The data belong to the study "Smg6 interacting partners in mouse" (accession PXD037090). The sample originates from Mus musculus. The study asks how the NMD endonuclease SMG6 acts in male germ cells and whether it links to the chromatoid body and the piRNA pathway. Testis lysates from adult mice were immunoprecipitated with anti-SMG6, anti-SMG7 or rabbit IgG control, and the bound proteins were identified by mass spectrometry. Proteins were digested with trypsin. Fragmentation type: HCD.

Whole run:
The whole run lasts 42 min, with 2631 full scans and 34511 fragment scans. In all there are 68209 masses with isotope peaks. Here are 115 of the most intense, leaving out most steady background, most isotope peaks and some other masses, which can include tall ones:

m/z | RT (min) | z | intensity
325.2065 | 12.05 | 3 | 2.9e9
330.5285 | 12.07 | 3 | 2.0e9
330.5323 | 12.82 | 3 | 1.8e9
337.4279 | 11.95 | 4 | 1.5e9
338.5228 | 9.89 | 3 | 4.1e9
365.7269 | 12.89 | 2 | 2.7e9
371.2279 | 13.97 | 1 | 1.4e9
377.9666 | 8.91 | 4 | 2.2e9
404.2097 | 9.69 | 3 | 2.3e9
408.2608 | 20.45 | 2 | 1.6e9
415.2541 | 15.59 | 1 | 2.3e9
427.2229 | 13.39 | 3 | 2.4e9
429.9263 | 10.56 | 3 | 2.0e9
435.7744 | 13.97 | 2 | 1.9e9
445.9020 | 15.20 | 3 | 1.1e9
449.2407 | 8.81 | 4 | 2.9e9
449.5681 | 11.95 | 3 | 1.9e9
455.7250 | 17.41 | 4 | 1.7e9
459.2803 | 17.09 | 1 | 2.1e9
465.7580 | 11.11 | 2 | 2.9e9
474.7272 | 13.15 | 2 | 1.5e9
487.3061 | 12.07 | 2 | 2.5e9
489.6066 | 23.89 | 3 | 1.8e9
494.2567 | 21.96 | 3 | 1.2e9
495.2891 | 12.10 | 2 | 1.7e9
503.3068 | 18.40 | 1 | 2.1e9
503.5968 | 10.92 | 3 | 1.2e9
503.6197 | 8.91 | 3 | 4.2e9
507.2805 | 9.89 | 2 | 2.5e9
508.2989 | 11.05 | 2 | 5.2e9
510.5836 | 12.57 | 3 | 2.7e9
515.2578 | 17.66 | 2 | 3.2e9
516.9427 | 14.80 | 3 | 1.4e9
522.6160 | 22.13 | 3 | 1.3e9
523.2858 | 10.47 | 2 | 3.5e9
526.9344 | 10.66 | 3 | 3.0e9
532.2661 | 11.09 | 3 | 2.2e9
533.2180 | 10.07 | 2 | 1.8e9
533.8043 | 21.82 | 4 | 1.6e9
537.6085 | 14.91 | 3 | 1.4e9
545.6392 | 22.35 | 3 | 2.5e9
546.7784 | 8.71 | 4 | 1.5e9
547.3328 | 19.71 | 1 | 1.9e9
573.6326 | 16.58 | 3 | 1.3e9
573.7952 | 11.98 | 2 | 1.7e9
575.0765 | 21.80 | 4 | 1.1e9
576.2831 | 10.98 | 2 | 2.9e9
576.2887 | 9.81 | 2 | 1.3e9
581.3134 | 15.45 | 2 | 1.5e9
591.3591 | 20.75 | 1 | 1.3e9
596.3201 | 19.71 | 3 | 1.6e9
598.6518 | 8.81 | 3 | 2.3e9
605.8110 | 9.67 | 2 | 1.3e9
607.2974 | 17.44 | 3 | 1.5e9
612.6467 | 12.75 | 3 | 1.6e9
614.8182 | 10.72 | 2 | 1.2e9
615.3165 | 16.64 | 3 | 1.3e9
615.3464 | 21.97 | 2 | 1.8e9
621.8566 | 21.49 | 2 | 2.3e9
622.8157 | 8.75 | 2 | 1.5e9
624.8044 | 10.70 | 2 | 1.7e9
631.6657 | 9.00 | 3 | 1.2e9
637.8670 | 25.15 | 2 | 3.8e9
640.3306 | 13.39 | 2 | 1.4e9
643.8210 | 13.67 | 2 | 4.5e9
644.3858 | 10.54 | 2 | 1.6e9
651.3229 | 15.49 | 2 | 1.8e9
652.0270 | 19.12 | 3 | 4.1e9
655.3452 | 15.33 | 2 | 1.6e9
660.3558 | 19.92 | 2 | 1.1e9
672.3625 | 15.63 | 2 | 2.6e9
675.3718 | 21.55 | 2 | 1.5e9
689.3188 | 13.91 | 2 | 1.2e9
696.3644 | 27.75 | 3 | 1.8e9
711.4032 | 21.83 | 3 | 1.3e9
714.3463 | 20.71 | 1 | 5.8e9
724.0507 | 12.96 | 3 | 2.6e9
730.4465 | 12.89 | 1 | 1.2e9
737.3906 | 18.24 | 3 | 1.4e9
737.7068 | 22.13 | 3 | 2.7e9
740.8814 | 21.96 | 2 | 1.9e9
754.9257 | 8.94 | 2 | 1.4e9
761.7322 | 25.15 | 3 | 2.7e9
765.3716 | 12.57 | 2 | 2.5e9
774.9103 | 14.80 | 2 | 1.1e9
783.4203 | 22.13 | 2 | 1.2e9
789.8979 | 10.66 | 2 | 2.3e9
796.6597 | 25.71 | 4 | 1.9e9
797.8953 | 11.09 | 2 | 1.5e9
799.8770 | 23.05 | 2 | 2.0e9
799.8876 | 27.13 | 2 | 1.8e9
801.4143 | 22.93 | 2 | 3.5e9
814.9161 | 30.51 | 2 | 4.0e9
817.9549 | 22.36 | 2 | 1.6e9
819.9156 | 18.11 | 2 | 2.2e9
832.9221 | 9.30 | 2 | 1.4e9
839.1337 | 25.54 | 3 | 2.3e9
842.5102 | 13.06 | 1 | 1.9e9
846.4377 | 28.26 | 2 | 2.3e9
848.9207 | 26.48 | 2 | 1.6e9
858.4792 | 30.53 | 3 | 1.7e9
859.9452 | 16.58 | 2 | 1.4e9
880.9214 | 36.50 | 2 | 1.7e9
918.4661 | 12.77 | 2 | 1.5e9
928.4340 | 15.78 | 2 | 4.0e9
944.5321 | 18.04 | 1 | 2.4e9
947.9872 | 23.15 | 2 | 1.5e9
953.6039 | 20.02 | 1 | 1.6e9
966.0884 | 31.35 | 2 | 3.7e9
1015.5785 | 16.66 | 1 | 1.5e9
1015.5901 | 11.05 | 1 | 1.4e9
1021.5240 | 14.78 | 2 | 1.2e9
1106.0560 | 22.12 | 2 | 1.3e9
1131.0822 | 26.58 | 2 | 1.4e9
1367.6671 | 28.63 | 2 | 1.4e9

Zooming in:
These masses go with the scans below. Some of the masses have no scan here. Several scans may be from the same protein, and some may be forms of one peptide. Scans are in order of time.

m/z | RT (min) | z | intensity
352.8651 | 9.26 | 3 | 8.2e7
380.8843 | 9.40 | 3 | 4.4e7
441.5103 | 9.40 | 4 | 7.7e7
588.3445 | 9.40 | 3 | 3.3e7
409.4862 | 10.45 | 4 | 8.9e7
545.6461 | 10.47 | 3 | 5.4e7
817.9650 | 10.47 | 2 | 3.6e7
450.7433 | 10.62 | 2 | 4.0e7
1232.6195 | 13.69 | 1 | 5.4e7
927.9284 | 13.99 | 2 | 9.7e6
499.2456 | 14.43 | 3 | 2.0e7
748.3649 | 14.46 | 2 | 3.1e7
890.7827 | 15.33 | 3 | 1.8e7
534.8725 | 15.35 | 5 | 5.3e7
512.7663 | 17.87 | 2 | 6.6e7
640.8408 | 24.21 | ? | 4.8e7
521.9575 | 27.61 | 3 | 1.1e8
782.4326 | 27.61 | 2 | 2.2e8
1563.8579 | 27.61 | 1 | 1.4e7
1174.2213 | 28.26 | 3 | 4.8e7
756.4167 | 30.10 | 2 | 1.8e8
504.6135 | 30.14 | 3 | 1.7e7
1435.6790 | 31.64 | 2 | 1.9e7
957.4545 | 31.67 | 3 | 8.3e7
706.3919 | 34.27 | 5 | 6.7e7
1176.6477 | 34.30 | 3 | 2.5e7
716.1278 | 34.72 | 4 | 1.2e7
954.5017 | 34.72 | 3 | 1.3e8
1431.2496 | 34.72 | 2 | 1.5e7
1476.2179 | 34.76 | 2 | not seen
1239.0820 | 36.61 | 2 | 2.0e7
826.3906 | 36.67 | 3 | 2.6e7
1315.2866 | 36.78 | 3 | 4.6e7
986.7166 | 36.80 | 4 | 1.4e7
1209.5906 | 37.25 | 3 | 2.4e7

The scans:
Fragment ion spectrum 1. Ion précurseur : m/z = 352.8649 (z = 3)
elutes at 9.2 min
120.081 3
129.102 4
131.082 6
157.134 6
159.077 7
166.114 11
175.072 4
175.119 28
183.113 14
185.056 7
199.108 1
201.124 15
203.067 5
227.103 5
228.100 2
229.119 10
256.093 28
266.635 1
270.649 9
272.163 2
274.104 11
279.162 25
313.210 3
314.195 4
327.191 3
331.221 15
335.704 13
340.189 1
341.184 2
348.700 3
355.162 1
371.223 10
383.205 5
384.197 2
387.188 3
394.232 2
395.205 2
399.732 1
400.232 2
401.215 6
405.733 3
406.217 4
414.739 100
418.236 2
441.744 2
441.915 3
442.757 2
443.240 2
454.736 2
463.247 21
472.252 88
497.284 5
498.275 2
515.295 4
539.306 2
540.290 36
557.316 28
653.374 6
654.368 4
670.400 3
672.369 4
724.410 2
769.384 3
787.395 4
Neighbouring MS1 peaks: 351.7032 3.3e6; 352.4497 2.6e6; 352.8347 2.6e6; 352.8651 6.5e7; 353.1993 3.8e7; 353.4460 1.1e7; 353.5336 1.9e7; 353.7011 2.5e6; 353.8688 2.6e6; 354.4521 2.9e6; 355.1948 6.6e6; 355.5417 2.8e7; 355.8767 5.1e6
Likeliest peptide: LDSALPERR 99%
Protein: Tudor domain-containing protein 6 (Tdrd6, P61407)
Annotation:
175.119 → y1
331.221 → y2
166.114 → y2^2
557.316 → y4
279.162 → y4^2
670.400 → y5
335.704 → y5^2
371.223 → y6^2
414.739 → y7^2
472.252 → y8^2
229.119 → b2
387.188 → b4
313.210 → y2-H2O
314.195 → y2-NH3
443.240 → y3-NH3
539.306 → y4-H2O
540.290 → y4-NH3
270.649 → y4-NH3^2
653.374 → y5-NH3
327.191 → y5-NH3^2
724.410 → y6-NH3
405.733 → y7-H2O^2
463.247 → y8-H2O^2
201.124 → a2
131.082 → int SA-CO
159.077 → int SA
175.072 → int DS-CO
185.056 → int DS-H2O
199.108 → int PE-CO
203.067 → int DS
227.103 → int PE
256.093 → int DSA-H2O
272.163 → int SAL
274.104 → int DSA
340.189 → int LPE
383.205 → int PER

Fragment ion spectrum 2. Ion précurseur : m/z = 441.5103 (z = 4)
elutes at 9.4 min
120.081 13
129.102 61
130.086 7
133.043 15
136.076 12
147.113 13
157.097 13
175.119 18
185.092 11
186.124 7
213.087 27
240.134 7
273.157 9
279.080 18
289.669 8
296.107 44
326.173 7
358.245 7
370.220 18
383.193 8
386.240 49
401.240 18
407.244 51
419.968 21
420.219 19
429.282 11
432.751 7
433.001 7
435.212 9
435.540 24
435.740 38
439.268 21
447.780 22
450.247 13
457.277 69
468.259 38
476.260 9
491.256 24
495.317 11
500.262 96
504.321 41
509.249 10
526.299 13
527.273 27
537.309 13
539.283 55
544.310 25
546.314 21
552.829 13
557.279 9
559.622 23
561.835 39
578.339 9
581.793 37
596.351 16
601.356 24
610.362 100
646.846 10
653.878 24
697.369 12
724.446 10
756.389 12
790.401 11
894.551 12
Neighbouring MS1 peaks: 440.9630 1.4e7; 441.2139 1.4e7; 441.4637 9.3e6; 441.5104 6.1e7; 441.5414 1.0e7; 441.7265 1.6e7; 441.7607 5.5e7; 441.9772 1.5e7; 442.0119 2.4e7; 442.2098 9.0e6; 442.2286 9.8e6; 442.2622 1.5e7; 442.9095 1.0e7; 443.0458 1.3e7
Likeliest peptide: KGSLASPDLGLKKPSHK 99%
Protein: Tudor domain-containing protein 6 (Tdrd6, P61407)
Annotation:
147.113 → y1
468.259 → y4
596.351 → y5
724.446 → y6
894.551 → y8
447.780 → y8^2
504.321 → y9^2
561.835 → y10^2
610.362 → y11^2
407.244 → y11^3
653.878 → y12^2
186.124 → b2
273.157 → b3
386.240 → b4
457.277 → b5
544.310 → b6
756.389 → b8
129.102 → y1-H2O
130.086 → y1-NH3
450.247 → y4-H2O
578.339 → y5-H2O
495.317 → y9-H2O^2
552.829 → y10-H2O^2
601.356 → y11-H2O^2
439.268 → b5-H2O
526.299 → b6-H2O
358.245 → a4
429.282 → a5
157.097 → int SP-CO
185.092 → int SP
213.087 → int PD
326.173 → int PDL
383.193 → int PDLG

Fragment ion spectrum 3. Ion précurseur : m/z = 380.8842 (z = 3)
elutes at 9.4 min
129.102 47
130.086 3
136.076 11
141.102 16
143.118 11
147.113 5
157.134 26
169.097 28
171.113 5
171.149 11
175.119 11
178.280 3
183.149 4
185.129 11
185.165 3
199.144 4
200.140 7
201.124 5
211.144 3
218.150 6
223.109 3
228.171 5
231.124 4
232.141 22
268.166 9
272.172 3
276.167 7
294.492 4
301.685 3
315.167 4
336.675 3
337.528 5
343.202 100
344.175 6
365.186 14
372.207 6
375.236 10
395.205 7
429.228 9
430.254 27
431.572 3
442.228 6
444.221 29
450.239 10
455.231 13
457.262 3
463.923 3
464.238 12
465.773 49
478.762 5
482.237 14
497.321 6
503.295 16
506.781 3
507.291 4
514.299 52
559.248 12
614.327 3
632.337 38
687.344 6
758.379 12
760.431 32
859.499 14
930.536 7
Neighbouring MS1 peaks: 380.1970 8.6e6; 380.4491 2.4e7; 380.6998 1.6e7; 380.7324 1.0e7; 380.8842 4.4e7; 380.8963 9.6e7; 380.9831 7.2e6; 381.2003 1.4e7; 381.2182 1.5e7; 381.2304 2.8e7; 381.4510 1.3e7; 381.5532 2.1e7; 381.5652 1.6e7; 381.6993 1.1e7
Likeliest peptide: ALVVAKDPDGR 99%
Protein: Tudor domain-containing protein 6 (Tdrd6, P61407)
Annotation:
175.119 → y1
232.141 → y2
444.221 → y4
559.248 → y5
687.344 → y6
344.175 → y6^2
758.379 → y7
429.228 → y8^2
478.762 → y9^2
185.129 → b2
157.134 → a2
Likely interfering peptide: IPAVKEQVTR (3+, m/z 380.90): b2 211.144, y2 276.167, y3 375.236, y4 503.295, y5 632.337, y6 760.431, y7 859.499, y8 930.536

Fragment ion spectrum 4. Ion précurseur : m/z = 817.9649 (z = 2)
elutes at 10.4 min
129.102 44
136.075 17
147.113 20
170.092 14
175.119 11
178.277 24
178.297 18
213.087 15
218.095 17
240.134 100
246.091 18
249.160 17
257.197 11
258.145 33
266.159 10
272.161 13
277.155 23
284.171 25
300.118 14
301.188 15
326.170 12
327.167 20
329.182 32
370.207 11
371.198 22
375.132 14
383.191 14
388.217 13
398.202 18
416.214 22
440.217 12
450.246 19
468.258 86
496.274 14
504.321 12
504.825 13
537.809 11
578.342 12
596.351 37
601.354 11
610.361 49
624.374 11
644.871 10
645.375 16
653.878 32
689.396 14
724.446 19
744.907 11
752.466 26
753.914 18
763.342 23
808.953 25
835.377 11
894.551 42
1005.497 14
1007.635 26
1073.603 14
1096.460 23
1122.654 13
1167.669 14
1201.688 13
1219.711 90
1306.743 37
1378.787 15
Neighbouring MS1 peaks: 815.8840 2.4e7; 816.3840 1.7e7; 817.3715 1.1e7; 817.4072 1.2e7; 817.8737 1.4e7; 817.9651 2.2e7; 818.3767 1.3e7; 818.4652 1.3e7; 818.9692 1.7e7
Compared with scan 2, this peptide measures about 128.10 Da lighter. Shared peaks include that scan's y1, y4, y5, y6, y8, y9^2, y11^2 and y12^2. Shifted by that mass: that scan's b4 to 258.145 (b3 here), b5 to 329.182 (b4 here), b6 to 416.214 (b5 here).
Likeliest peptide: GSLASPDLGLKKPSHK 99%
Protein: Tudor domain-containing protein 6 (Tdrd6, P61407)
Annotation:
147.113 → y1
284.171 → y2
468.258 → y4
596.351 → y5
724.446 → y6
894.551 → y8
1007.635 → y9
504.321 → y9^2
1122.654 → y10
1219.711 → y11
610.361 → y11^2
1306.743 → y12
653.878 → y12^2
689.396 → y13^2
258.145 → b3
329.182 → b4
416.214 → b5
1167.669 → b12
744.907 → b15^2
129.102 → y1-H2O
266.159 → y2-H2O
450.246 → y4-H2O
578.342 → y5-H2O
601.354 → y11-H2O^2
644.871 → y12-H2O^2
240.134 → b3-H2O
398.202 → b5-H2O
301.188 → a4
388.217 → a5
808.953 → p-H2O^2
213.087 → int PD
257.197 → int KK
272.161 → int SLA
300.118 → int SPD
326.170 → int PDL
383.191 → int PDLG
496.274 → int PDLGL
624.374 → int PDLGLK
504.825 → y9^2 isotope
645.375 → y12-H2O^2 isotope

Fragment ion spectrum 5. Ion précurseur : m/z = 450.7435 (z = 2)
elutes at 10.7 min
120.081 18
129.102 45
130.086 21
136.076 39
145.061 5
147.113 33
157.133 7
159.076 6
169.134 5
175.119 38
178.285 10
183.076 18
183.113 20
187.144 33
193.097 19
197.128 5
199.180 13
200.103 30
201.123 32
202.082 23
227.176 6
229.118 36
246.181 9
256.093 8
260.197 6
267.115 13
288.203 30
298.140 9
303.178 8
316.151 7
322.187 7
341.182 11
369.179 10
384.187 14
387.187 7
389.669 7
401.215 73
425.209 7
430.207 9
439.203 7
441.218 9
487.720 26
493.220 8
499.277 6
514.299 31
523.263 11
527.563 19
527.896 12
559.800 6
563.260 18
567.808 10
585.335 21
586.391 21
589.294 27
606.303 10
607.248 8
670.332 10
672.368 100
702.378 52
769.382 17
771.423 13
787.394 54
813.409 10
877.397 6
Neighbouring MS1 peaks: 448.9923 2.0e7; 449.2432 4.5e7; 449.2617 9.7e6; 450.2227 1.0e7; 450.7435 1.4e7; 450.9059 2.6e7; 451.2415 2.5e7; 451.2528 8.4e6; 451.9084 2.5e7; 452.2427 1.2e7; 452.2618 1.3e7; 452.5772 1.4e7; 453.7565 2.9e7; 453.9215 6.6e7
Against scan 1, the neutral mass is about 156.10 Da lighter. Recurring here: scan 1's b2, b4 and y1. Moved by the same mass: that scan's y4 to 401.215 (y3 here), y5 to 514.299 (y4 here).
Likeliest peptide: LDSALPER 99%
Protein: Tudor domain-containing protein 6 (Tdrd6, P61407)
Annotation:
175.119 → y1
401.215 → y3
514.299 → y4
585.335 → y5
672.368 → y6
787.394 → y7
229.118 → b2
316.151 → b3
387.187 → b4
384.187 → y3-NH3
769.382 → y7-H2O
298.140 → b3-H2O
369.179 → b4-H2O
201.123 → a2

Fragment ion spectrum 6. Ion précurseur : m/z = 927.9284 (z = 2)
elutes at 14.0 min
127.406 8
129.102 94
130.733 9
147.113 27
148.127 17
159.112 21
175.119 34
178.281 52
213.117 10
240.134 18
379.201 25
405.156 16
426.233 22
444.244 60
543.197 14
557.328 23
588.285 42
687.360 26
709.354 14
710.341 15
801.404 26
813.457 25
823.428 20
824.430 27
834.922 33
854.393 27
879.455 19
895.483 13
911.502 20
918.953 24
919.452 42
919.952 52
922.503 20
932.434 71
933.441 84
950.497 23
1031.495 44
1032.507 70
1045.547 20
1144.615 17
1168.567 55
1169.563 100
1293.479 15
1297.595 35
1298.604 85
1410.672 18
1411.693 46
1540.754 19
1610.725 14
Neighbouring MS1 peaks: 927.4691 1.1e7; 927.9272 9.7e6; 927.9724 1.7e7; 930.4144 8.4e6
Likeliest peptide: FPC[Carbamidomethyl]NGNSQAGLTTQTMK 90%
Protein: Tudor domain-containing protein 6 (Tdrd6, P61407)
Annotation:
147.113 → y1
379.201 → y3
709.354 → y6
879.455 → y8
950.497 → y9
1610.725 → y15
854.393 → y16^2
405.156 → b3
129.102 → y1-H2O
Likely interfering peptide: SVKEIEHVMNVGNQNR (2+, m/z 927.47): y1 175.119, b4 444.244, b5 557.328, y5 588.285, b7 823.428, b8 922.503, y8 932.434, y10 1168.567

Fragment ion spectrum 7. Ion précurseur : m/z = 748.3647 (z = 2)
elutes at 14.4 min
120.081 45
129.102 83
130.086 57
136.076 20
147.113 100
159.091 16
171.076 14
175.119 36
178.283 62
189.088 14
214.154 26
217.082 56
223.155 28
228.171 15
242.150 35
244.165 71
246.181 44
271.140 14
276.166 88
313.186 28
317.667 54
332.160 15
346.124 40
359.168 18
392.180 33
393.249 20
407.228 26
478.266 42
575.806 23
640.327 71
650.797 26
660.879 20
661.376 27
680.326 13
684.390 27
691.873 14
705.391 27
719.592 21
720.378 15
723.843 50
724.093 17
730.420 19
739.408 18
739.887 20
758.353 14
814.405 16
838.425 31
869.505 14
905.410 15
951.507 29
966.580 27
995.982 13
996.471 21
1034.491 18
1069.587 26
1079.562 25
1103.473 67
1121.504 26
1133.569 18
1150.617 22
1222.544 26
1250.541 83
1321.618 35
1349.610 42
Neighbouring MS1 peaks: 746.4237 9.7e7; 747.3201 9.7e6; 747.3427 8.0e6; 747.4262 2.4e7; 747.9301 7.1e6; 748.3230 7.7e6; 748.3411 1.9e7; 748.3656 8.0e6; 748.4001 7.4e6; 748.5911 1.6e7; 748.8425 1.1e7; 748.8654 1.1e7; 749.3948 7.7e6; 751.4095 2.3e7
Likeliest peptide: TDEAQIRC[Carbamidomethyl]EFVK 99%
Protein: Tudor domain-containing protein 6 (Tdrd6, P61407)
Annotation:
147.113 → y1
246.181 → y2
393.249 → y3
838.425 → y6
951.507 → y7
1079.562 → y8
575.806 → y9^2
640.327 → y10^2
217.082 → b2
346.124 → b3
814.405 → b7
1103.473 → b9
1250.541 → b10
1349.610 → b11
129.102 → y1-H2O
130.086 → y1-NH3
228.171 → y2-H2O
1133.569 → y9-NH3
189.088 → a2
1222.544 → a10
1321.618 → a11
120.081 → immonium F
Likely interfering peptide: QLALAEGKPIETPK (2+, m/z 747.93): b2 242.150, y2 244.165, b3 313.186, y6 684.390, y8 869.505, y10 1069.587

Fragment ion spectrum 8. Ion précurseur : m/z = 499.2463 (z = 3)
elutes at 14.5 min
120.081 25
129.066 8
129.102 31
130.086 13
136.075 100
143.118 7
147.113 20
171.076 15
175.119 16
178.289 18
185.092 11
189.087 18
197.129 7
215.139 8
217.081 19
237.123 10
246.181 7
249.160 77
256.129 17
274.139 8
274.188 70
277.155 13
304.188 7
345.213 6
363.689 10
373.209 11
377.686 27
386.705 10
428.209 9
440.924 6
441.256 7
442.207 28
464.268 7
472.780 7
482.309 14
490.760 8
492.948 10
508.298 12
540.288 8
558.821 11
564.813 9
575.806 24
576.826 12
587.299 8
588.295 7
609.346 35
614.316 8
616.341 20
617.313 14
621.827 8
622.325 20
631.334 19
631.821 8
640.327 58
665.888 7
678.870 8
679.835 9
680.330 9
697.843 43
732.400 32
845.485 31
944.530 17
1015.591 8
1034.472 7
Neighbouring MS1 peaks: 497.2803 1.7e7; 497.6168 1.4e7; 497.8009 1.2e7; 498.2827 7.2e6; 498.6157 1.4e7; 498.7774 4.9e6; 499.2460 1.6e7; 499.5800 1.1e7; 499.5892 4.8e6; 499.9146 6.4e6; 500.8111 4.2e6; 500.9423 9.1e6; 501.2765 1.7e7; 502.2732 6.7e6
The same neutral mass as scan 7, at another charge and at about the same time. Shared peaks include scan 7's b2, y1, y2, y9^2 and y10^2.
Likeliest peptide: TDEAQIRC[Carbamidomethyl]EFVK 99%
Protein: Tudor domain-containing protein 6 (Tdrd6, P61407)
Annotation:
147.113 → y1
246.181 → y2
197.129 → y3^2
540.288 → y8^2
575.806 → y9^2
640.327 → y10^2
697.843 → y11^2
217.081 → b2
129.102 → y1-H2O
130.086 → y1-NH3
189.087 → a2
120.081 → immonium F

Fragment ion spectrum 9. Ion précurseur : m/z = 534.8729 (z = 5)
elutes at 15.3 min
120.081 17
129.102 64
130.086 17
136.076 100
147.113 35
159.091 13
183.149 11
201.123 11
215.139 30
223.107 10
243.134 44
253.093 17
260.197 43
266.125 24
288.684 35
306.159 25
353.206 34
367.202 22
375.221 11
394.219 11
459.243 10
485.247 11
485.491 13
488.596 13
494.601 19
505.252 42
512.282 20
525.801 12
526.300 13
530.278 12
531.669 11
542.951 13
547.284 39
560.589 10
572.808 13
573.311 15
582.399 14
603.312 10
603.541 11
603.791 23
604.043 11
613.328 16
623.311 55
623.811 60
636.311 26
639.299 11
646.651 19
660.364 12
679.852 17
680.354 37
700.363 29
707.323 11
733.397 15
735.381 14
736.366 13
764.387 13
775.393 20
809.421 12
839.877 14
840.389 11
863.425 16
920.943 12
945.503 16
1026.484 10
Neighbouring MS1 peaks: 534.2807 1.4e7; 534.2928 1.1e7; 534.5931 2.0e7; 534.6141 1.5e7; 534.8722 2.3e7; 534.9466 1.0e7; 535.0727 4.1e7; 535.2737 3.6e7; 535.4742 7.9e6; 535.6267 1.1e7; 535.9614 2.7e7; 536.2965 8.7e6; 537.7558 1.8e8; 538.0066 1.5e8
Likeliest peptide: HQKPLEPSVQLHSYYYSTHDLK 99%
Protein: Tudor domain-containing protein 6 (Tdrd6, P61407)
Annotation:
147.113 → y1
260.197 → y2
375.221 → y3
512.282 → y4
613.328 → y5
700.363 → y6
863.425 → y7
1026.484 → y8
707.323 → y11^2
920.943 → y15^2
646.651 → y16^3
266.125 → b2
394.219 → b3
733.397 → b6
367.202 → b6^2
459.243 → b8^2
572.808 → b10^2
494.601 → b13^3
603.312 → b15^3
129.102 → y1-H2O
130.086 → y1-NH3
136.076 → immonium Y
573.311 → b10^2 isotope
Likely interfering peptide: TKPYIQVDIGGGQTK (3+, m/z 535.63): y6 547.284, y7 660.364, y8 775.393, b8 945.503

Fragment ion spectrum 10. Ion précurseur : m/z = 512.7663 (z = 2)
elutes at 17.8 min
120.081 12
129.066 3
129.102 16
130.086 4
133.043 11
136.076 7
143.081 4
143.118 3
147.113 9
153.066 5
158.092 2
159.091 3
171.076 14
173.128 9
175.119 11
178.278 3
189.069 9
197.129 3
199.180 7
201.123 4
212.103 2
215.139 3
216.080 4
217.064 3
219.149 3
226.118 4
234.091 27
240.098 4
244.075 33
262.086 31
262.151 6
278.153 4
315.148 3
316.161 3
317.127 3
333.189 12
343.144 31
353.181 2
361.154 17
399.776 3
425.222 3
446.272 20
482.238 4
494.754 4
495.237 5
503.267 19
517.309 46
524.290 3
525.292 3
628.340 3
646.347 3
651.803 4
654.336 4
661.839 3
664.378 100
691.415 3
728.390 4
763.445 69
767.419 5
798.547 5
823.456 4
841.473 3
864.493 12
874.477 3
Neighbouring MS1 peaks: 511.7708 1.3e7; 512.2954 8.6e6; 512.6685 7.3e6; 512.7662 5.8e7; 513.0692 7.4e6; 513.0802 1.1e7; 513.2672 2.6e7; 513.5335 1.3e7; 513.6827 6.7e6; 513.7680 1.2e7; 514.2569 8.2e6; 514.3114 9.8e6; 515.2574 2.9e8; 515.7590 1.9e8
Likeliest peptide: C[Carbamidomethyl]TVFALASR 99%
Protein: Tudor domain-containing protein 6 (Tdrd6, P61407)
Annotation:
175.119 → y1
262.151 → y2
333.189 → y3
446.272 → y4
517.309 → y5
664.378 → y6
763.445 → y7
864.493 → y8
262.086 → b2
361.154 → b3
158.092 → y1-NH3
316.161 → y3-NH3
244.075 → b2-H2O
343.144 → b3-H2O
133.043 → a1
234.091 → a2
173.128 → int TV-CO
201.123 → int TV
120.081 → immonium F

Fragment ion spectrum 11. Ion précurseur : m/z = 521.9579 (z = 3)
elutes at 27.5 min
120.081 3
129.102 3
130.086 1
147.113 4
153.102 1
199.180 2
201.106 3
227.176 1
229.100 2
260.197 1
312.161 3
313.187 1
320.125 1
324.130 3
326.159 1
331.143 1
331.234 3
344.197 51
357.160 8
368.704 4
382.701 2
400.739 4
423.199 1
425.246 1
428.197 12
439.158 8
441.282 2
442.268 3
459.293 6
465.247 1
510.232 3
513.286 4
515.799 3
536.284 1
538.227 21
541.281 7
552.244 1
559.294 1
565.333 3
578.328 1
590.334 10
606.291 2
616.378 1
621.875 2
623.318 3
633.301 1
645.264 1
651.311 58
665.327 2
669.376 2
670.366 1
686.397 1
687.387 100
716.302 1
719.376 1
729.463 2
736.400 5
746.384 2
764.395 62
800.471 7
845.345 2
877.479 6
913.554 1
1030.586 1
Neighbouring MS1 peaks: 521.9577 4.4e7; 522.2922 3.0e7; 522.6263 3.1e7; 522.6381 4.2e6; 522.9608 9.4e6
Likeliest peptide: DAHDVLLLPMQALK 99%
Protein: Tudor domain-containing protein 6 (Tdrd6, P61407)
Annotation:
147.113 → y1
260.197 → y2
331.234 → y3
459.293 → y4
590.334 → y5
687.387 → y6
344.197 → y6^2
800.471 → y7
400.739 → y7^2
913.554 → y8
324.130 → b3
439.158 → b4
538.227 → b5
651.311 → b6
326.159 → b6^2
764.395 → b7
382.701 → b7^2
877.479 → b8
129.102 → y1-H2O
130.086 → y1-NH3
441.282 → y4-H2O
442.268 → y4-NH3
670.366 → y6-NH3
633.301 → b6-H2O
746.384 → b7-H2O
510.232 → a5
623.318 → a6
736.400 → a7
199.180 → int LL-CO
201.106 → int PM-CO
227.176 → int LL
229.100 → int PM
313.187 → int QAL
331.143 → int MQA
357.160 → int PMQ
423.199 → int AHDV
428.197 → int PMQA
465.247 → int HDVL
541.281 → int PMQAL
Likely interfering peptide: GHYTEGAELVDSVLDVVRK (4+, m/z 522.53): y5 616.378, b6 645.264, b7 716.302, y6 729.463, b8 845.345, y9 1030.586

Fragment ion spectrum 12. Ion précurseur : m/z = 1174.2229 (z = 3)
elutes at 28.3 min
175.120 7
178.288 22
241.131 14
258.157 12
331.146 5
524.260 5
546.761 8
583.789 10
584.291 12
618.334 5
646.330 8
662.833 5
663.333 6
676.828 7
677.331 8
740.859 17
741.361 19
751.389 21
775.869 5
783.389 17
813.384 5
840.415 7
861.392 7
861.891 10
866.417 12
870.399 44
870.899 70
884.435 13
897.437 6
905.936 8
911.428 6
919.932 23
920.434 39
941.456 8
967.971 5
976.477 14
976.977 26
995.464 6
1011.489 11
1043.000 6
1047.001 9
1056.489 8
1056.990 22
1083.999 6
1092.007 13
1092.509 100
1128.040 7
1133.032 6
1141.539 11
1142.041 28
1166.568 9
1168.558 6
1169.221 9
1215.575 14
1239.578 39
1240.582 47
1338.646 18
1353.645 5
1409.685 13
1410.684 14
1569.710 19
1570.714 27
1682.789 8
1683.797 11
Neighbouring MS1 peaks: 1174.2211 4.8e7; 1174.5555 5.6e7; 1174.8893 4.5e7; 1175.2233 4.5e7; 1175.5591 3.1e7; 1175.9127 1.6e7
Likeliest peptide: TRPQYHTGPQWQSGDVIC[Carbamidomethyl]AVFPEDNLWYR 99%
Protein: Tudor domain-containing protein 6 (Tdrd6, P61407)
Annotation:
175.120 → y1
524.260 → y3
751.389 → y5
866.417 → y6
995.464 → y7
1092.509 → y8
546.761 → y8^2
1239.578 → y9
1338.646 → y10
1409.685 → y11
1569.710 → y12
1682.789 → y13
258.157 → b2
646.330 → b5
783.389 → b6
884.435 → b7
941.456 → b8
1166.568 → b10
583.789 → b10^2
676.828 → b11^2
740.859 → b12^2
870.399 → b15^2
919.932 → b16^2
976.477 → b17^2
1056.489 → b18^2
1092.007 → b19^2
1141.539 → b20^2
241.131 → b2-NH3
775.869 → b13-NH3^2
861.392 → b15-H2O^2
861.891 → b15-NH3^2
911.428 → b16-NH3^2
967.971 → b17-NH3^2
1133.032 → b20-NH3^2
618.334 → a5
1168.558 → p-NH3^3
331.146 → int C[Carbamidomethyl]AV
584.291 → b10^2 isotope
677.331 → b11^2 isotope
741.361 → b12^2 isotope
870.899 → b15^2 isotope
920.434 → b16^2 isotope
976.977 → b17^2 isotope
1142.041 → b20^2 isotope
1240.582 → y9 isotope
1410.684 → y11 isotope
1570.714 → y12 isotope
1683.797 → y13 isotope

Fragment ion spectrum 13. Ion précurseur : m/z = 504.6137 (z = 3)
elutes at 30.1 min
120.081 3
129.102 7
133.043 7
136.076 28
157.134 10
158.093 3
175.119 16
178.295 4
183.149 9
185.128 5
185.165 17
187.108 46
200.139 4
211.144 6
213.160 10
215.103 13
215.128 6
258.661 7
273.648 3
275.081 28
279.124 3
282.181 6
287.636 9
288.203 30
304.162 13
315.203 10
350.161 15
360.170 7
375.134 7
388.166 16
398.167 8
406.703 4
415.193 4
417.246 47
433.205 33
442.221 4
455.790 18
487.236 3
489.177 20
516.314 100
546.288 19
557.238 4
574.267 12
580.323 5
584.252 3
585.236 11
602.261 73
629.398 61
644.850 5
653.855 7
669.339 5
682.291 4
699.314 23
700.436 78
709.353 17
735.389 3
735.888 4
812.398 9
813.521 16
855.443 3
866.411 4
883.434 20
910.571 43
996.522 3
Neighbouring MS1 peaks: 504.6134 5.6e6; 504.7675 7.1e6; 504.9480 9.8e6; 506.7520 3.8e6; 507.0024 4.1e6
Likeliest peptide: DVC[Carbamidomethyl]NIPLAIVELR 99%
Protein: Tudor domain-containing protein 6 (Tdrd6, P61407)
Annotation:
175.119 → y1
288.203 → y2
417.246 → y3
516.314 → y4
258.661 → y4^2
629.398 → y5
315.203 → y5^2
700.436 → y6
813.521 → y7
910.571 → y8
455.790 → y8^2
215.103 → b2
375.134 → b3
489.177 → b4
602.261 → b5
699.314 → b6
812.398 → b7
883.434 → b8
996.522 → b9
158.093 → y1-NH3
584.252 → b5-H2O
585.236 → b5-NH3
682.291 → b6-NH3
866.411 → b8-NH3
187.108 → a2
574.267 → a5
855.443 → a8
157.134 → int LA-CO
183.149 → int IP-CO
185.128 → int LA
185.165 → int IV-CO
211.144 → int IP
213.160 → int IV
275.081 → int C[Carbamidomethyl]N
282.181 → int PLA
388.166 → int C[Carbamidomethyl]NI
487.236 → int VC[Carbamidomethyl]NI
133.043 → immonium C(cam)

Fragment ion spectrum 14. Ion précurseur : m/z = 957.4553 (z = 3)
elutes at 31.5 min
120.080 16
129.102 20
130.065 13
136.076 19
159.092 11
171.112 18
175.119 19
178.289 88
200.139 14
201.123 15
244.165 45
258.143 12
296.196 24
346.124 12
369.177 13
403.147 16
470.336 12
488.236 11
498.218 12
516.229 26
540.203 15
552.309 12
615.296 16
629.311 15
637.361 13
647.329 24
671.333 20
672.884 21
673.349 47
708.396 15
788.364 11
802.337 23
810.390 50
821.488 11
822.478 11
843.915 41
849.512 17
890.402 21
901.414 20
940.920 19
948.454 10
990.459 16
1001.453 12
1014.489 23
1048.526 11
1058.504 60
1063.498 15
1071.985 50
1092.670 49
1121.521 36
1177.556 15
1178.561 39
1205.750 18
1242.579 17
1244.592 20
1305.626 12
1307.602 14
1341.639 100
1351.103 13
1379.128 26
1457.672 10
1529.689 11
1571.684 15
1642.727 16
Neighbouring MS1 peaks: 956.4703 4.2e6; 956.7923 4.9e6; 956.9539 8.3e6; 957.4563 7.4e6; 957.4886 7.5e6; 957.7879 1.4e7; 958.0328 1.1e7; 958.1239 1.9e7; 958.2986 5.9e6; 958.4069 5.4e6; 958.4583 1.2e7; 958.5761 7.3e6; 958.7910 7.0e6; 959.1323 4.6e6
Likeliest peptide: IGSEELVYVTHADDPWTFYC[Carbamidomethyl]QLAR 99%
Protein: Tudor domain-containing protein 6 (Tdrd6, P61407)
Annotation:
175.119 → y1
647.329 → y5
810.390 → y6
1058.504 → y8
1244.592 → y9
1341.639 → y10
1571.684 → y12
1642.727 → y13
890.402 → y14^2
940.920 → y15^2
990.459 → y16^2
1071.985 → y17^2
1121.521 → y18^2
1242.579 → y20^2
1379.128 → y23^2
171.112 → b2
258.143 → b3
516.229 → b5
629.311 → b6
1529.689 → b14
369.177 → b4-H2O
498.218 → b5-H2O
948.454 → b17-H2O^2
488.236 → a5
201.123 → int VT
346.124 → int SEE
403.147 → int GSEE
120.080 → immonium F
136.076 → immonium Y
159.092 → immonium W

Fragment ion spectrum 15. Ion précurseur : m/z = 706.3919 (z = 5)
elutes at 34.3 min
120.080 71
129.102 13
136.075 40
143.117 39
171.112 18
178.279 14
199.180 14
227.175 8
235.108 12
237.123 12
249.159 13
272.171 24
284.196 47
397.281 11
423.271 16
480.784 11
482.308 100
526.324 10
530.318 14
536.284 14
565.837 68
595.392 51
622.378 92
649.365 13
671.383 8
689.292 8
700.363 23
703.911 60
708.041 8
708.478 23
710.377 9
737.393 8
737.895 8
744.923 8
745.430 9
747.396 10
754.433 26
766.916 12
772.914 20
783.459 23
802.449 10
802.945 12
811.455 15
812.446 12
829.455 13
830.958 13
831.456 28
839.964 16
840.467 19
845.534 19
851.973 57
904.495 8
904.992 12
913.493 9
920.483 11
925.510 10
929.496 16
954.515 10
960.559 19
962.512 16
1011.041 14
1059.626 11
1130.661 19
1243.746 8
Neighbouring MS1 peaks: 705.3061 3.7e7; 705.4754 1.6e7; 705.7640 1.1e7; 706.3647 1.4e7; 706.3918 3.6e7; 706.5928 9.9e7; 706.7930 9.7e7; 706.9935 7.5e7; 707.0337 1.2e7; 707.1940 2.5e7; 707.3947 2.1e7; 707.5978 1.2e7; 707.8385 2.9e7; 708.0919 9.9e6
Likeliest peptide: GIIIEKEPSKVFFVDFGNTYIAVDHLLPIPR 99%
Protein: Tudor domain-containing protein 6 (Tdrd6, P61407)
Annotation:
272.171 → y2
482.308 → y4
595.392 → y5
708.478 → y6
845.534 → y7
423.271 → y7^2
960.559 → y8
480.784 → y8^2
1059.626 → y9
530.318 → y9^2
1130.661 → y10
565.837 → y10^2
1243.746 → y11
622.378 → y11^2
703.911 → y12^2
754.433 → y13^2
811.455 → y14^2
839.964 → y15^2
913.493 → y16^2
171.112 → b2
284.196 → b3
397.281 → b4
526.324 → b5
783.459 → b7
744.923 → b13^2
851.973 → b15^2
925.510 → b16^2
1011.041 → b18^2
708.041 → b19^3
745.430 → y13-H2O^2
802.449 → y14-H2O^2
802.945 → y14-NH3^2
830.958 → y15-H2O^2
831.456 → y15-NH3^2
904.495 → y16-H2O^2
904.992 → y16-NH3^2
143.117 → a2
199.180 → int II-CO
227.175 → int II
120.080 → immonium F
136.075 → immonium Y
840.467 → y15^2 isotope

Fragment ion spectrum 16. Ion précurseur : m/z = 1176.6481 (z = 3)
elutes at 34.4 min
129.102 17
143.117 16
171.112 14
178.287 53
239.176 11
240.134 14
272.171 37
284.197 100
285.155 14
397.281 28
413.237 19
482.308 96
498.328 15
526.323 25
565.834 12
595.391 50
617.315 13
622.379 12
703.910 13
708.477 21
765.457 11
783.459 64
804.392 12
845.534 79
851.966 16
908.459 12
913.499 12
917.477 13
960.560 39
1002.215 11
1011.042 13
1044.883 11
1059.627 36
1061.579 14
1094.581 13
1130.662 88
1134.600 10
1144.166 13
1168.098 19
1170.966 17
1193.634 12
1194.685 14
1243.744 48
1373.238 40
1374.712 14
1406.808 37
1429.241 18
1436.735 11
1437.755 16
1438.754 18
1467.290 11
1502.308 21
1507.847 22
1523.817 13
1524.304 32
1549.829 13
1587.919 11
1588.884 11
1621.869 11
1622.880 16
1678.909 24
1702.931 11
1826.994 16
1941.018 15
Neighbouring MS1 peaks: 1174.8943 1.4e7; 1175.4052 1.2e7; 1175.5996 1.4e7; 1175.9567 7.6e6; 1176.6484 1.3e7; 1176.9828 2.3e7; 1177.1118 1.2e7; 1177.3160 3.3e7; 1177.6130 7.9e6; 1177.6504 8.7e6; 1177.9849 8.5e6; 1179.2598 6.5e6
The same neutral mass as scan 15, at another charge and at about the same time. The peaks in common include that scan's y8, y9, y10, y10^2, y11, y11^2, y12^2 and y16^2.
Likeliest peptide: GIIIEKEPSKVFFVDFGNTYIAVDHLLPIPR 99%
Protein: Tudor domain-containing protein 6 (Tdrd6, P61407)
Annotation:
272.171 → y2
482.308 → y4
595.391 → y5
708.477 → y6
845.534 → y7
960.560 → y8
1059.627 → y9
1130.662 → y10
565.834 → y10^2
1243.744 → y11
622.379 → y11^2
1406.808 → y12
703.910 → y12^2
1507.847 → y13
1678.909 → y15
913.499 → y16^2
1941.018 → y17
1373.238 → y24^2
1437.755 → y25^2
1622.880 → y28^2
171.112 → b2
284.197 → b3
397.281 → b4
526.323 → b5
783.459 → b7
1587.919 → b14
1702.931 → b15
851.966 → b15^2
1011.042 → b18^2
1467.290 → b26^2
1523.817 → b27^2
1429.241 → y25-NH3^2
765.457 → b7-H2O
143.117 → a2
498.328 → a5
1170.966 → p-NH3^3
Likely interfering peptide: GVQYLNEIKDSVVAGFQWATK (2+, m/z 1177.11): b3 285.155, b7 804.392, y8 908.459, b8 917.477, y11 1193.634, y14 1549.829

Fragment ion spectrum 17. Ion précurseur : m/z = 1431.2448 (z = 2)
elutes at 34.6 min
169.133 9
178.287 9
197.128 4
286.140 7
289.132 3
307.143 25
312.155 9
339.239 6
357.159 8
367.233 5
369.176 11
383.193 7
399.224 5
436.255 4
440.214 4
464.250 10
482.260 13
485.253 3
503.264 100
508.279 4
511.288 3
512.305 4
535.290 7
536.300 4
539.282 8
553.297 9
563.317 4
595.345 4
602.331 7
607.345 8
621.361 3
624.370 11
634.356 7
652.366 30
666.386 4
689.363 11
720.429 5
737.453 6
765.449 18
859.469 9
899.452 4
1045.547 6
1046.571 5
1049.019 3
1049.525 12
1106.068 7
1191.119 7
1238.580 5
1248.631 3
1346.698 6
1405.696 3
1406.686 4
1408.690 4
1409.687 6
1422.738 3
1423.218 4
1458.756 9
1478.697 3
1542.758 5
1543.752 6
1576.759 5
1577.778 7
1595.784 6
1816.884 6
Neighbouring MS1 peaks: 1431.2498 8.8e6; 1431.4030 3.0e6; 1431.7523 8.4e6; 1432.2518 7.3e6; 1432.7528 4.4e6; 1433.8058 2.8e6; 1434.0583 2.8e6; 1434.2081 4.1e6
Likeliest peptide: LGPVDAVLPALC[Carbamidomethyl]LHC[Carbamidomethyl]SLWGLSVPVC[Carbamidomethyl]K 99%
Protein: Tudor domain-containing protein 6 (Tdrd6, P61407)
Annotation:
307.143 → y2
503.264 → y4
602.331 → y5
689.363 → y6
859.469 → y8
1045.547 → y9
1405.696 → y12
1542.758 → y13
1049.019 → y18^2
367.233 → b4
482.260 → b5
553.297 → b6
652.366 → b7
765.449 → b8
289.132 → y2-H2O
485.253 → y4-H2O
464.250 → b5-H2O
535.290 → b6-H2O
634.356 → b7-H2O
339.239 → a4
624.370 → a7
737.453 → a8
1422.738 → p-NH3^2
169.133 → int PV-CO
197.128 → int PV
286.140 → int VDA
312.155 → int PVD
357.159 → int PVC[Carbamidomethyl]
369.176 → int GPVD
383.193 → int PVDA
399.224 → int DAVL
595.345 → int PVDAVL
1543.752 → y13 isotope

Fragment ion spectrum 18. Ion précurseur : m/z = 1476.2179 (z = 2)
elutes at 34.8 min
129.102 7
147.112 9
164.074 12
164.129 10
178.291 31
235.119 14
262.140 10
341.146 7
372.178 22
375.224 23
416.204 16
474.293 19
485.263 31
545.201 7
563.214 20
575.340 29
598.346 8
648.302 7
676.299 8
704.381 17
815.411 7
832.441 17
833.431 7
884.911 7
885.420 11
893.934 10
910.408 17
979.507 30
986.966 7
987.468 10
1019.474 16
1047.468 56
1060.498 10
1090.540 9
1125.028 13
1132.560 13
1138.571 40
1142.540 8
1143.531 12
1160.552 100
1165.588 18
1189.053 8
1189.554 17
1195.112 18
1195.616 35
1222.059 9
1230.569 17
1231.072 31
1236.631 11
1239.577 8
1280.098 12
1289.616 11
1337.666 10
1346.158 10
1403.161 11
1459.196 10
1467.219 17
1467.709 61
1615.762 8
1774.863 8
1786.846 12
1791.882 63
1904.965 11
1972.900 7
Likeliest peptide: C[Carbamidomethyl]SLSDIPHHIPEEVTAWFQETVLDK 99%
Protein: Tudor domain-containing protein 6 (Tdrd6, P61407)
Annotation:
147.112 → y1
262.140 → y2
375.224 → y3
474.293 → y4
575.340 → y5
704.381 → y6
832.441 → y7
979.507 → y8
1165.588 → y9
1236.631 → y10
1337.666 → y11
1791.882 → y15
1904.965 → y16
1138.571 → y19^2
1195.112 → y20^2
563.214 → b5
676.299 → b6
910.408 → b8
1047.468 → b9
1160.552 → b10
1786.846 → b16
893.934 → b16^2
986.966 → b17^2
1060.498 → b18^2
1189.053 → b20^2
1239.577 → b21^2
1403.161 → b24^2
129.102 → y1-H2O
815.411 → y7-NH3
1774.863 → y15-NH3
545.201 → b5-H2O
1142.540 → b10-H2O
884.911 → b16-H2O^2
1230.569 → b21-H2O^2
1231.072 → b21-NH3^2
1280.098 → b22-H2O^2
648.302 → a6
1019.474 → a9
1132.560 → a10
1467.219 → p-H2O^2
1467.709 → p-NH3^2
235.119 → int PH
372.178 → int PHH
485.263 → int IPHH
885.420 → b16-H2O^2 isotope
987.468 → b17^2 isotope
1189.554 → b20^2 isotope
1195.616 → y20^2 isotope

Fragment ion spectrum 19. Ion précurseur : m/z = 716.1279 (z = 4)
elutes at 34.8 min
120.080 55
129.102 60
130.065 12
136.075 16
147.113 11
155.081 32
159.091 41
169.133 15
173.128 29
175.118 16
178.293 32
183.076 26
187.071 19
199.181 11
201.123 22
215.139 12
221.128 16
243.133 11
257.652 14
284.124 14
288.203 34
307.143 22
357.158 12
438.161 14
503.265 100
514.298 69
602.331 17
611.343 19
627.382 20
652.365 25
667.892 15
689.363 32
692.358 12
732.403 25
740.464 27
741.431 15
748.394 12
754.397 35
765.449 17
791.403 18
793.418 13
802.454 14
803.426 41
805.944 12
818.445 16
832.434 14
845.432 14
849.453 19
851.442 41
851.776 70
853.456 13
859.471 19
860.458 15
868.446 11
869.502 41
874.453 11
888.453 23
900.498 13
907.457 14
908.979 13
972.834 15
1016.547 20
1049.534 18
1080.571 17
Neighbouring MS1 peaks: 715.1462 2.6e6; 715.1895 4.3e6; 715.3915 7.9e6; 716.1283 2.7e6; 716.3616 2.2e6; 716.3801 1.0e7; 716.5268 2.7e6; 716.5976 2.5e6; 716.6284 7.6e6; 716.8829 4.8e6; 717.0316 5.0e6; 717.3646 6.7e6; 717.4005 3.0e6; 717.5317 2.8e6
The same neutral mass as scan 17, at another charge and at about the same time. The peaks in common include that scan's b7, b8, y2, y4, y5, y6 and y8.
Likeliest peptide: LGPVDAVLPALC[Carbamidomethyl]LHC[Carbamidomethyl]SLWGLSVPVC[Carbamidomethyl]K 90%
Protein: Tudor domain-containing protein 6 (Tdrd6, P61407)
Annotation:
147.113 → y1
307.143 → y2
503.265 → y4
602.331 → y5
689.363 → y6
802.454 → y7
859.471 → y8
652.365 → b7
765.449 → b8
908.979 → b17^2
129.102 → y1-H2O
357.158 → int PVC[Carbamidomethyl]
692.358 → int PALC[Carbamidomethyl]LH
159.091 → immonium W

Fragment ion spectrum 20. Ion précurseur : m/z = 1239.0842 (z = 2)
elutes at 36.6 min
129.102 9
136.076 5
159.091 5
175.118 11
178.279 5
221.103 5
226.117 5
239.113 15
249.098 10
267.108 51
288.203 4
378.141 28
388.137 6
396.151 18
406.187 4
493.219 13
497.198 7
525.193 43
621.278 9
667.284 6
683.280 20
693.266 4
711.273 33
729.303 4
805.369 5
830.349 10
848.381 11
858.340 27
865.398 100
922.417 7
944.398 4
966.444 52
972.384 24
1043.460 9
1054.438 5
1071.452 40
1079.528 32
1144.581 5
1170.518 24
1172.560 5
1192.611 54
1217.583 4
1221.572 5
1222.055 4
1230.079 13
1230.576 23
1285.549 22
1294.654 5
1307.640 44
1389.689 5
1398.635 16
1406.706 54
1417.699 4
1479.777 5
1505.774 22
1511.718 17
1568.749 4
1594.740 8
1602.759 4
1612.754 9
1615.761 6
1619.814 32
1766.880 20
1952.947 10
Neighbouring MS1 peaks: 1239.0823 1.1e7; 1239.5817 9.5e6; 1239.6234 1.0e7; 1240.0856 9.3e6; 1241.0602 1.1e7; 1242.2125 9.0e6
Likeliest peptide: HEEEWFNVVDLLTPFQSAC[Carbamidomethyl]R 99%
Protein: Tudor domain-containing protein 6 (Tdrd6, P61407)
Annotation:
175.118 → y1
406.187 → y3
493.219 → y4
621.278 → y5
865.398 → y7
966.444 → y8
1079.528 → y9
1192.611 → y10
1307.640 → y11
1406.706 → y12
1505.774 → y13
1619.814 → y14
1766.880 → y15
267.108 → b2
396.151 → b3
525.193 → b4
711.273 → b5
858.340 → b6
972.384 → b7
1071.452 → b8
1170.518 → b9
1285.549 → b10
1398.635 → b11
1511.718 → b12
1612.754 → b13
1389.689 → y12-NH3
249.098 → b2-H2O
378.141 → b3-H2O
693.266 → b5-H2O
1594.740 → b13-H2O
239.113 → a2
497.198 → a4
683.280 → a5
830.349 → a6
1043.460 → a8
1230.079 → p-H2O^2
1230.576 → p-NH3^2
388.137 → int EEE
159.091 → immonium W

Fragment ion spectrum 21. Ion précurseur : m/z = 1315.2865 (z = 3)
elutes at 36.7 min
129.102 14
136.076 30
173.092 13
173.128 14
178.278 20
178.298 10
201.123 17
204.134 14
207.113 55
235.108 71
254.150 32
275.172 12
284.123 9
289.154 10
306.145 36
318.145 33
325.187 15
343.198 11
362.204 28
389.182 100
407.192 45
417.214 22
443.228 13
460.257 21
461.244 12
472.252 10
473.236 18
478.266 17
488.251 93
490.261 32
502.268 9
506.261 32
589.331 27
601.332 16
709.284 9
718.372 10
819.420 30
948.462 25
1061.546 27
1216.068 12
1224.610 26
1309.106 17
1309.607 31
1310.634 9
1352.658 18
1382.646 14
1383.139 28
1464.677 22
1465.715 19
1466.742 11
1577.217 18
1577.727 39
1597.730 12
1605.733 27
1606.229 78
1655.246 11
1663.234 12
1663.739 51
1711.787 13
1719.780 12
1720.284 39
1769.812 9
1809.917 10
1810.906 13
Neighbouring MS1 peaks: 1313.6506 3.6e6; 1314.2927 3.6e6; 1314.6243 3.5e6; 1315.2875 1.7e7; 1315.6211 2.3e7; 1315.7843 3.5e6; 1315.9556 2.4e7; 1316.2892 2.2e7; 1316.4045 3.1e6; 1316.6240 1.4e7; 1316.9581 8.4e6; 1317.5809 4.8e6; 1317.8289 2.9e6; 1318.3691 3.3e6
Likeliest peptide: AYATVIDGPEYFWC[Carbamidomethyl]QFADSEKLQYLETEVQSAGK 99%
Protein: Tudor domain-containing protein 6 (Tdrd6, P61407)
Annotation:
204.134 → y2
275.172 → y3
362.204 → y4
490.261 → y5
589.331 → y6
718.372 → y7
819.420 → y8
948.462 → y9
1061.546 → y10
1224.610 → y11
1352.658 → y12
1809.917 → y16
1216.068 → y21^2
1309.106 → y22^2
1382.646 → y23^2
1577.217 → y26^2
1605.733 → y27^2
1663.234 → y28^2
1719.780 → y29^2
235.108 → b2
306.145 → b3
407.192 → b4
506.261 → b5
129.102 → y1-H2O
173.092 → y4-NH3^2
472.252 → y5-H2O
473.236 → y5-NH3
389.182 → b4-H2O
488.251 → b5-H2O
601.332 → b6-H2O
207.113 → a2
478.266 → a5
1309.607 → p-NH3^3
173.128 → int TV-CO
201.123 → int TV
284.123 → int GPE
136.076 → immonium Y
1383.139 → y23^2 isotope
1577.727 → y26^2 isotope
1606.229 → y27^2 isotope
1720.284 → y29^2 isotope
1810.906 → y16 isotope

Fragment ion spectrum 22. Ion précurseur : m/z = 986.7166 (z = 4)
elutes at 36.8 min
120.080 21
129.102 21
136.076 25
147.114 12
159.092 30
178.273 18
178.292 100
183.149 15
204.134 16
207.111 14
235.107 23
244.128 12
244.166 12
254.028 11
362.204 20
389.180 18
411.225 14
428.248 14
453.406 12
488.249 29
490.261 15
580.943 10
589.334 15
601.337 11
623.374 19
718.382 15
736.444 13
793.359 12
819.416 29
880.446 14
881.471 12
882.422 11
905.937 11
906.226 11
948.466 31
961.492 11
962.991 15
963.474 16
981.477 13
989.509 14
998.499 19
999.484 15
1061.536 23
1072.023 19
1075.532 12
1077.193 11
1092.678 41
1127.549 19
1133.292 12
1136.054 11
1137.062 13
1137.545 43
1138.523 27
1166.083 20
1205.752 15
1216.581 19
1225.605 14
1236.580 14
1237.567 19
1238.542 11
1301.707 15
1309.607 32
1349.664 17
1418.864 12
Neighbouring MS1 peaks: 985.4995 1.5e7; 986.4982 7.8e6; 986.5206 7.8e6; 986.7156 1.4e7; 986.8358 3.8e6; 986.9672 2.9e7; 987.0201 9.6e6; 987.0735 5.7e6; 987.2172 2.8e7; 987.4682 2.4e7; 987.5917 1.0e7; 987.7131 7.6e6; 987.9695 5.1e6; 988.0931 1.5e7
Same neutral mass as scan 21, in a different charge state and at about the same time. The peaks in common include scan 21's y2, y4, y5, y6, y7, y8, y9 and y10.
Likeliest peptide: AYATVIDGPEYFWC[Carbamidomethyl]QFADSEKLQYLETEVQSAGK 90%
Protein: Tudor domain-containing protein 6 (Tdrd6, P61407)
Annotation:
147.114 → y1
204.134 → y2
362.204 → y4
490.261 → y5
589.334 → y6
718.382 → y7
819.416 → y8
948.466 → y9
1061.536 → y10
962.991 → y17^2
998.499 → y18^2
1072.023 → y19^2
1136.054 → y20^2
235.107 → b2
129.102 → y1-H2O
989.509 → y18-H2O^2
1127.549 → y20-NH3^2
389.180 → b4-H2O
488.249 → b5-H2O
601.337 → b6-H2O
999.484 → b10-H2O
1309.607 → b12-H2O
207.111 → a2
120.080 → immonium F
136.076 → immonium Y
159.092 → immonium W

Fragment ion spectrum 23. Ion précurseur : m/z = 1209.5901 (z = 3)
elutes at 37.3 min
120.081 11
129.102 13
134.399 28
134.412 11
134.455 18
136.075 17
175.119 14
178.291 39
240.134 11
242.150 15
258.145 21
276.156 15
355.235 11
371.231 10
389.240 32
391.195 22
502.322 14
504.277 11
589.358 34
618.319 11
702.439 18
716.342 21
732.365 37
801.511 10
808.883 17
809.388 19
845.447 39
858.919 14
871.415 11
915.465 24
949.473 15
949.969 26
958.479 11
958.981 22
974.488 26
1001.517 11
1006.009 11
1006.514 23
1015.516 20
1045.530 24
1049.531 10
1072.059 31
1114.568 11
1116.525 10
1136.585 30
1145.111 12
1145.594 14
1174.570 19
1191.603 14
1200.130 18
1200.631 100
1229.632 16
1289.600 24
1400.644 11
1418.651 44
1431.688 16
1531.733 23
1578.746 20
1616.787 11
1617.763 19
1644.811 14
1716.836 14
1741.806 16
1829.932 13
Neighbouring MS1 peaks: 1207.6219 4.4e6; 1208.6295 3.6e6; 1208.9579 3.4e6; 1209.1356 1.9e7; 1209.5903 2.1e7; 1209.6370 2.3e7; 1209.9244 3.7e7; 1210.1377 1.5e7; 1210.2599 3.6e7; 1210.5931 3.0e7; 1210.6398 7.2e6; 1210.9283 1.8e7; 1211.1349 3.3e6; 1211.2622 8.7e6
Likeliest peptide: TSVYVSHINDLSDFYIQLIEDEAEINNLSER 99%
Protein: Tudor domain-containing protein 6 (Tdrd6, P61407)
Annotation:
175.119 → y1
391.195 → y3
504.277 → y4
618.319 → y5
732.365 → y6
845.447 → y7
974.488 → y8
1045.530 → y9
1174.570 → y10
1289.600 → y11
1418.651 → y12
1531.733 → y13
1644.811 → y14
1001.517 → b9
1116.525 → b10
1229.632 → b11
1431.688 → b13
716.342 → b13^2
1578.746 → b14
1741.806 → b15
871.415 → b15^2
1400.644 → y12-H2O
355.235 → int IQL
120.081 → immonium F
136.075 → immonium Y

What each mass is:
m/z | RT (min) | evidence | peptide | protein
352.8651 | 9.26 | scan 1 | LDSALPERR | Tdrd6
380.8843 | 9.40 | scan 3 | ALVVAKDPDGR | Tdrd6
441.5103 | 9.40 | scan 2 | KGSLASPDLGLKKPSHK | Tdrd6
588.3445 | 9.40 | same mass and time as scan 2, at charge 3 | KGSLASPDLGLKKPSHK | Tdrd6
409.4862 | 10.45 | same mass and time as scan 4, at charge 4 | GSLASPDLGLKKPSHK | Tdrd6
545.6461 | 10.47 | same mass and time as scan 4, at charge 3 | GSLASPDLGLKKPSHK | Tdrd6
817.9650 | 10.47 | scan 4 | GSLASPDLGLKKPSHK | Tdrd6
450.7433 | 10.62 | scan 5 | LDSALPER | Tdrd6
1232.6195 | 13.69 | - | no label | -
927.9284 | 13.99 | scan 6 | FPC[Carbamidomethyl]NGNSQAGLTTQTMK | Tdrd6
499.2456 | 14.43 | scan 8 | TDEAQIRC[Carbamidomethyl]EFVK | Tdrd6
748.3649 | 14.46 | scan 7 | TDEAQIRC[Carbamidomethyl]EFVK | Tdrd6
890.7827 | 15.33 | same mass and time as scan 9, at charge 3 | HQKPLEPSVQLHSYYYSTHDLK | Tdrd6
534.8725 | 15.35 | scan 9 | HQKPLEPSVQLHSYYYSTHDLK | Tdrd6
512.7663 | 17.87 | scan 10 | C[Carbamidomethyl]TVFALASR | Tdrd6
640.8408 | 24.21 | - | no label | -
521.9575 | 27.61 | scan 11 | DAHDVLLLPMQALK | Tdrd6
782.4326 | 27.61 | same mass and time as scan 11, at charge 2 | DAHDVLLLPMQALK | Tdrd6
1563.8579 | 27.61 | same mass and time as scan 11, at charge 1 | DAHDVLLLPMQALK | Tdrd6
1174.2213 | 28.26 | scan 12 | TRPQYHTGPQWQSGDVIC[Carbamidomethyl]AVFPEDNLWYR | Tdrd6
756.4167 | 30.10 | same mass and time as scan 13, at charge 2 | DVC[Carbamidomethyl]NIPLAIVELR | Tdrd6
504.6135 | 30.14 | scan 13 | DVC[Carbamidomethyl]NIPLAIVELR | Tdrd6
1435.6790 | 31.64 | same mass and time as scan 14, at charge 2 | IGSEELVYVTHADDPWTFYC[Carbamidomethyl]QLAR | Tdrd6
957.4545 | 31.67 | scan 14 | IGSEELVYVTHADDPWTFYC[Carbamidomethyl]QLAR | Tdrd6
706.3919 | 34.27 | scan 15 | GIIIEKEPSKVFFVDFGNTYIAVDHLLPIPR | Tdrd6
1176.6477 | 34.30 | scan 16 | GIIIEKEPSKVFFVDFGNTYIAVDHLLPIPR | Tdrd6
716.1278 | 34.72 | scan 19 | LGPVDAVLPALC[Carbamidomethyl]LHC[Carbamidomethyl]SLWGLSVPVC[Carbamidomethyl]K | Tdrd6
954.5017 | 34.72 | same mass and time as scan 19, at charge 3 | LGPVDAVLPALC[Carbamidomethyl]LHC[Carbamidomethyl]SLWGLSVPVC[Carbamidomethyl]K | Tdrd6
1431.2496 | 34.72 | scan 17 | LGPVDAVLPALC[Carbamidomethyl]LHC[Carbamidomethyl]SLWGLSVPVC[Carbamidomethyl]K | Tdrd6
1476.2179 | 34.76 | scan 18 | C[Carbamidomethyl]SLSDIPHHIPEEVTAWFQETVLDK | Tdrd6
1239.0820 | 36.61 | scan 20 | HEEEWFNVVDLLTPFQSAC[Carbamidomethyl]R | Tdrd6
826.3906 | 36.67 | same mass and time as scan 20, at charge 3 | HEEEWFNVVDLLTPFQSAC[Carbamidomethyl]R | Tdrd6
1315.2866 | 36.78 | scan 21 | AYATVIDGPEYFWC[Carbamidomethyl]QFADSEKLQYLETEVQSAGK | Tdrd6
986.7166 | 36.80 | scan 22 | AYATVIDGPEYFWC[Carbamidomethyl]QFADSEKLQYLETEVQSAGK | Tdrd6
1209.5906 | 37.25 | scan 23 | TSVYVSHINDLSDFYIQLIEDEAEINNLSER | Tdrd6

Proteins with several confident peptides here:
- Scans 1, 2, 3, 4, 5, 6, 7, 8, 9, 10, 11, 12, 13, 14, 15, 16, 17, 18, 19, 20, 21, 22 and 23: 19 peptides of Tudor domain-containing protein 6 (Tdrd6, P61407). These scans cover residues 926-954, 967-1012, 1057-1126, 1130-1140, 1278-1286, 1313-1343, 1349-1377, 1410-1435, 1445-1456, 1480-1496, 1526-1559, 1676-1688 and 1721-1737 of its 2134 residues.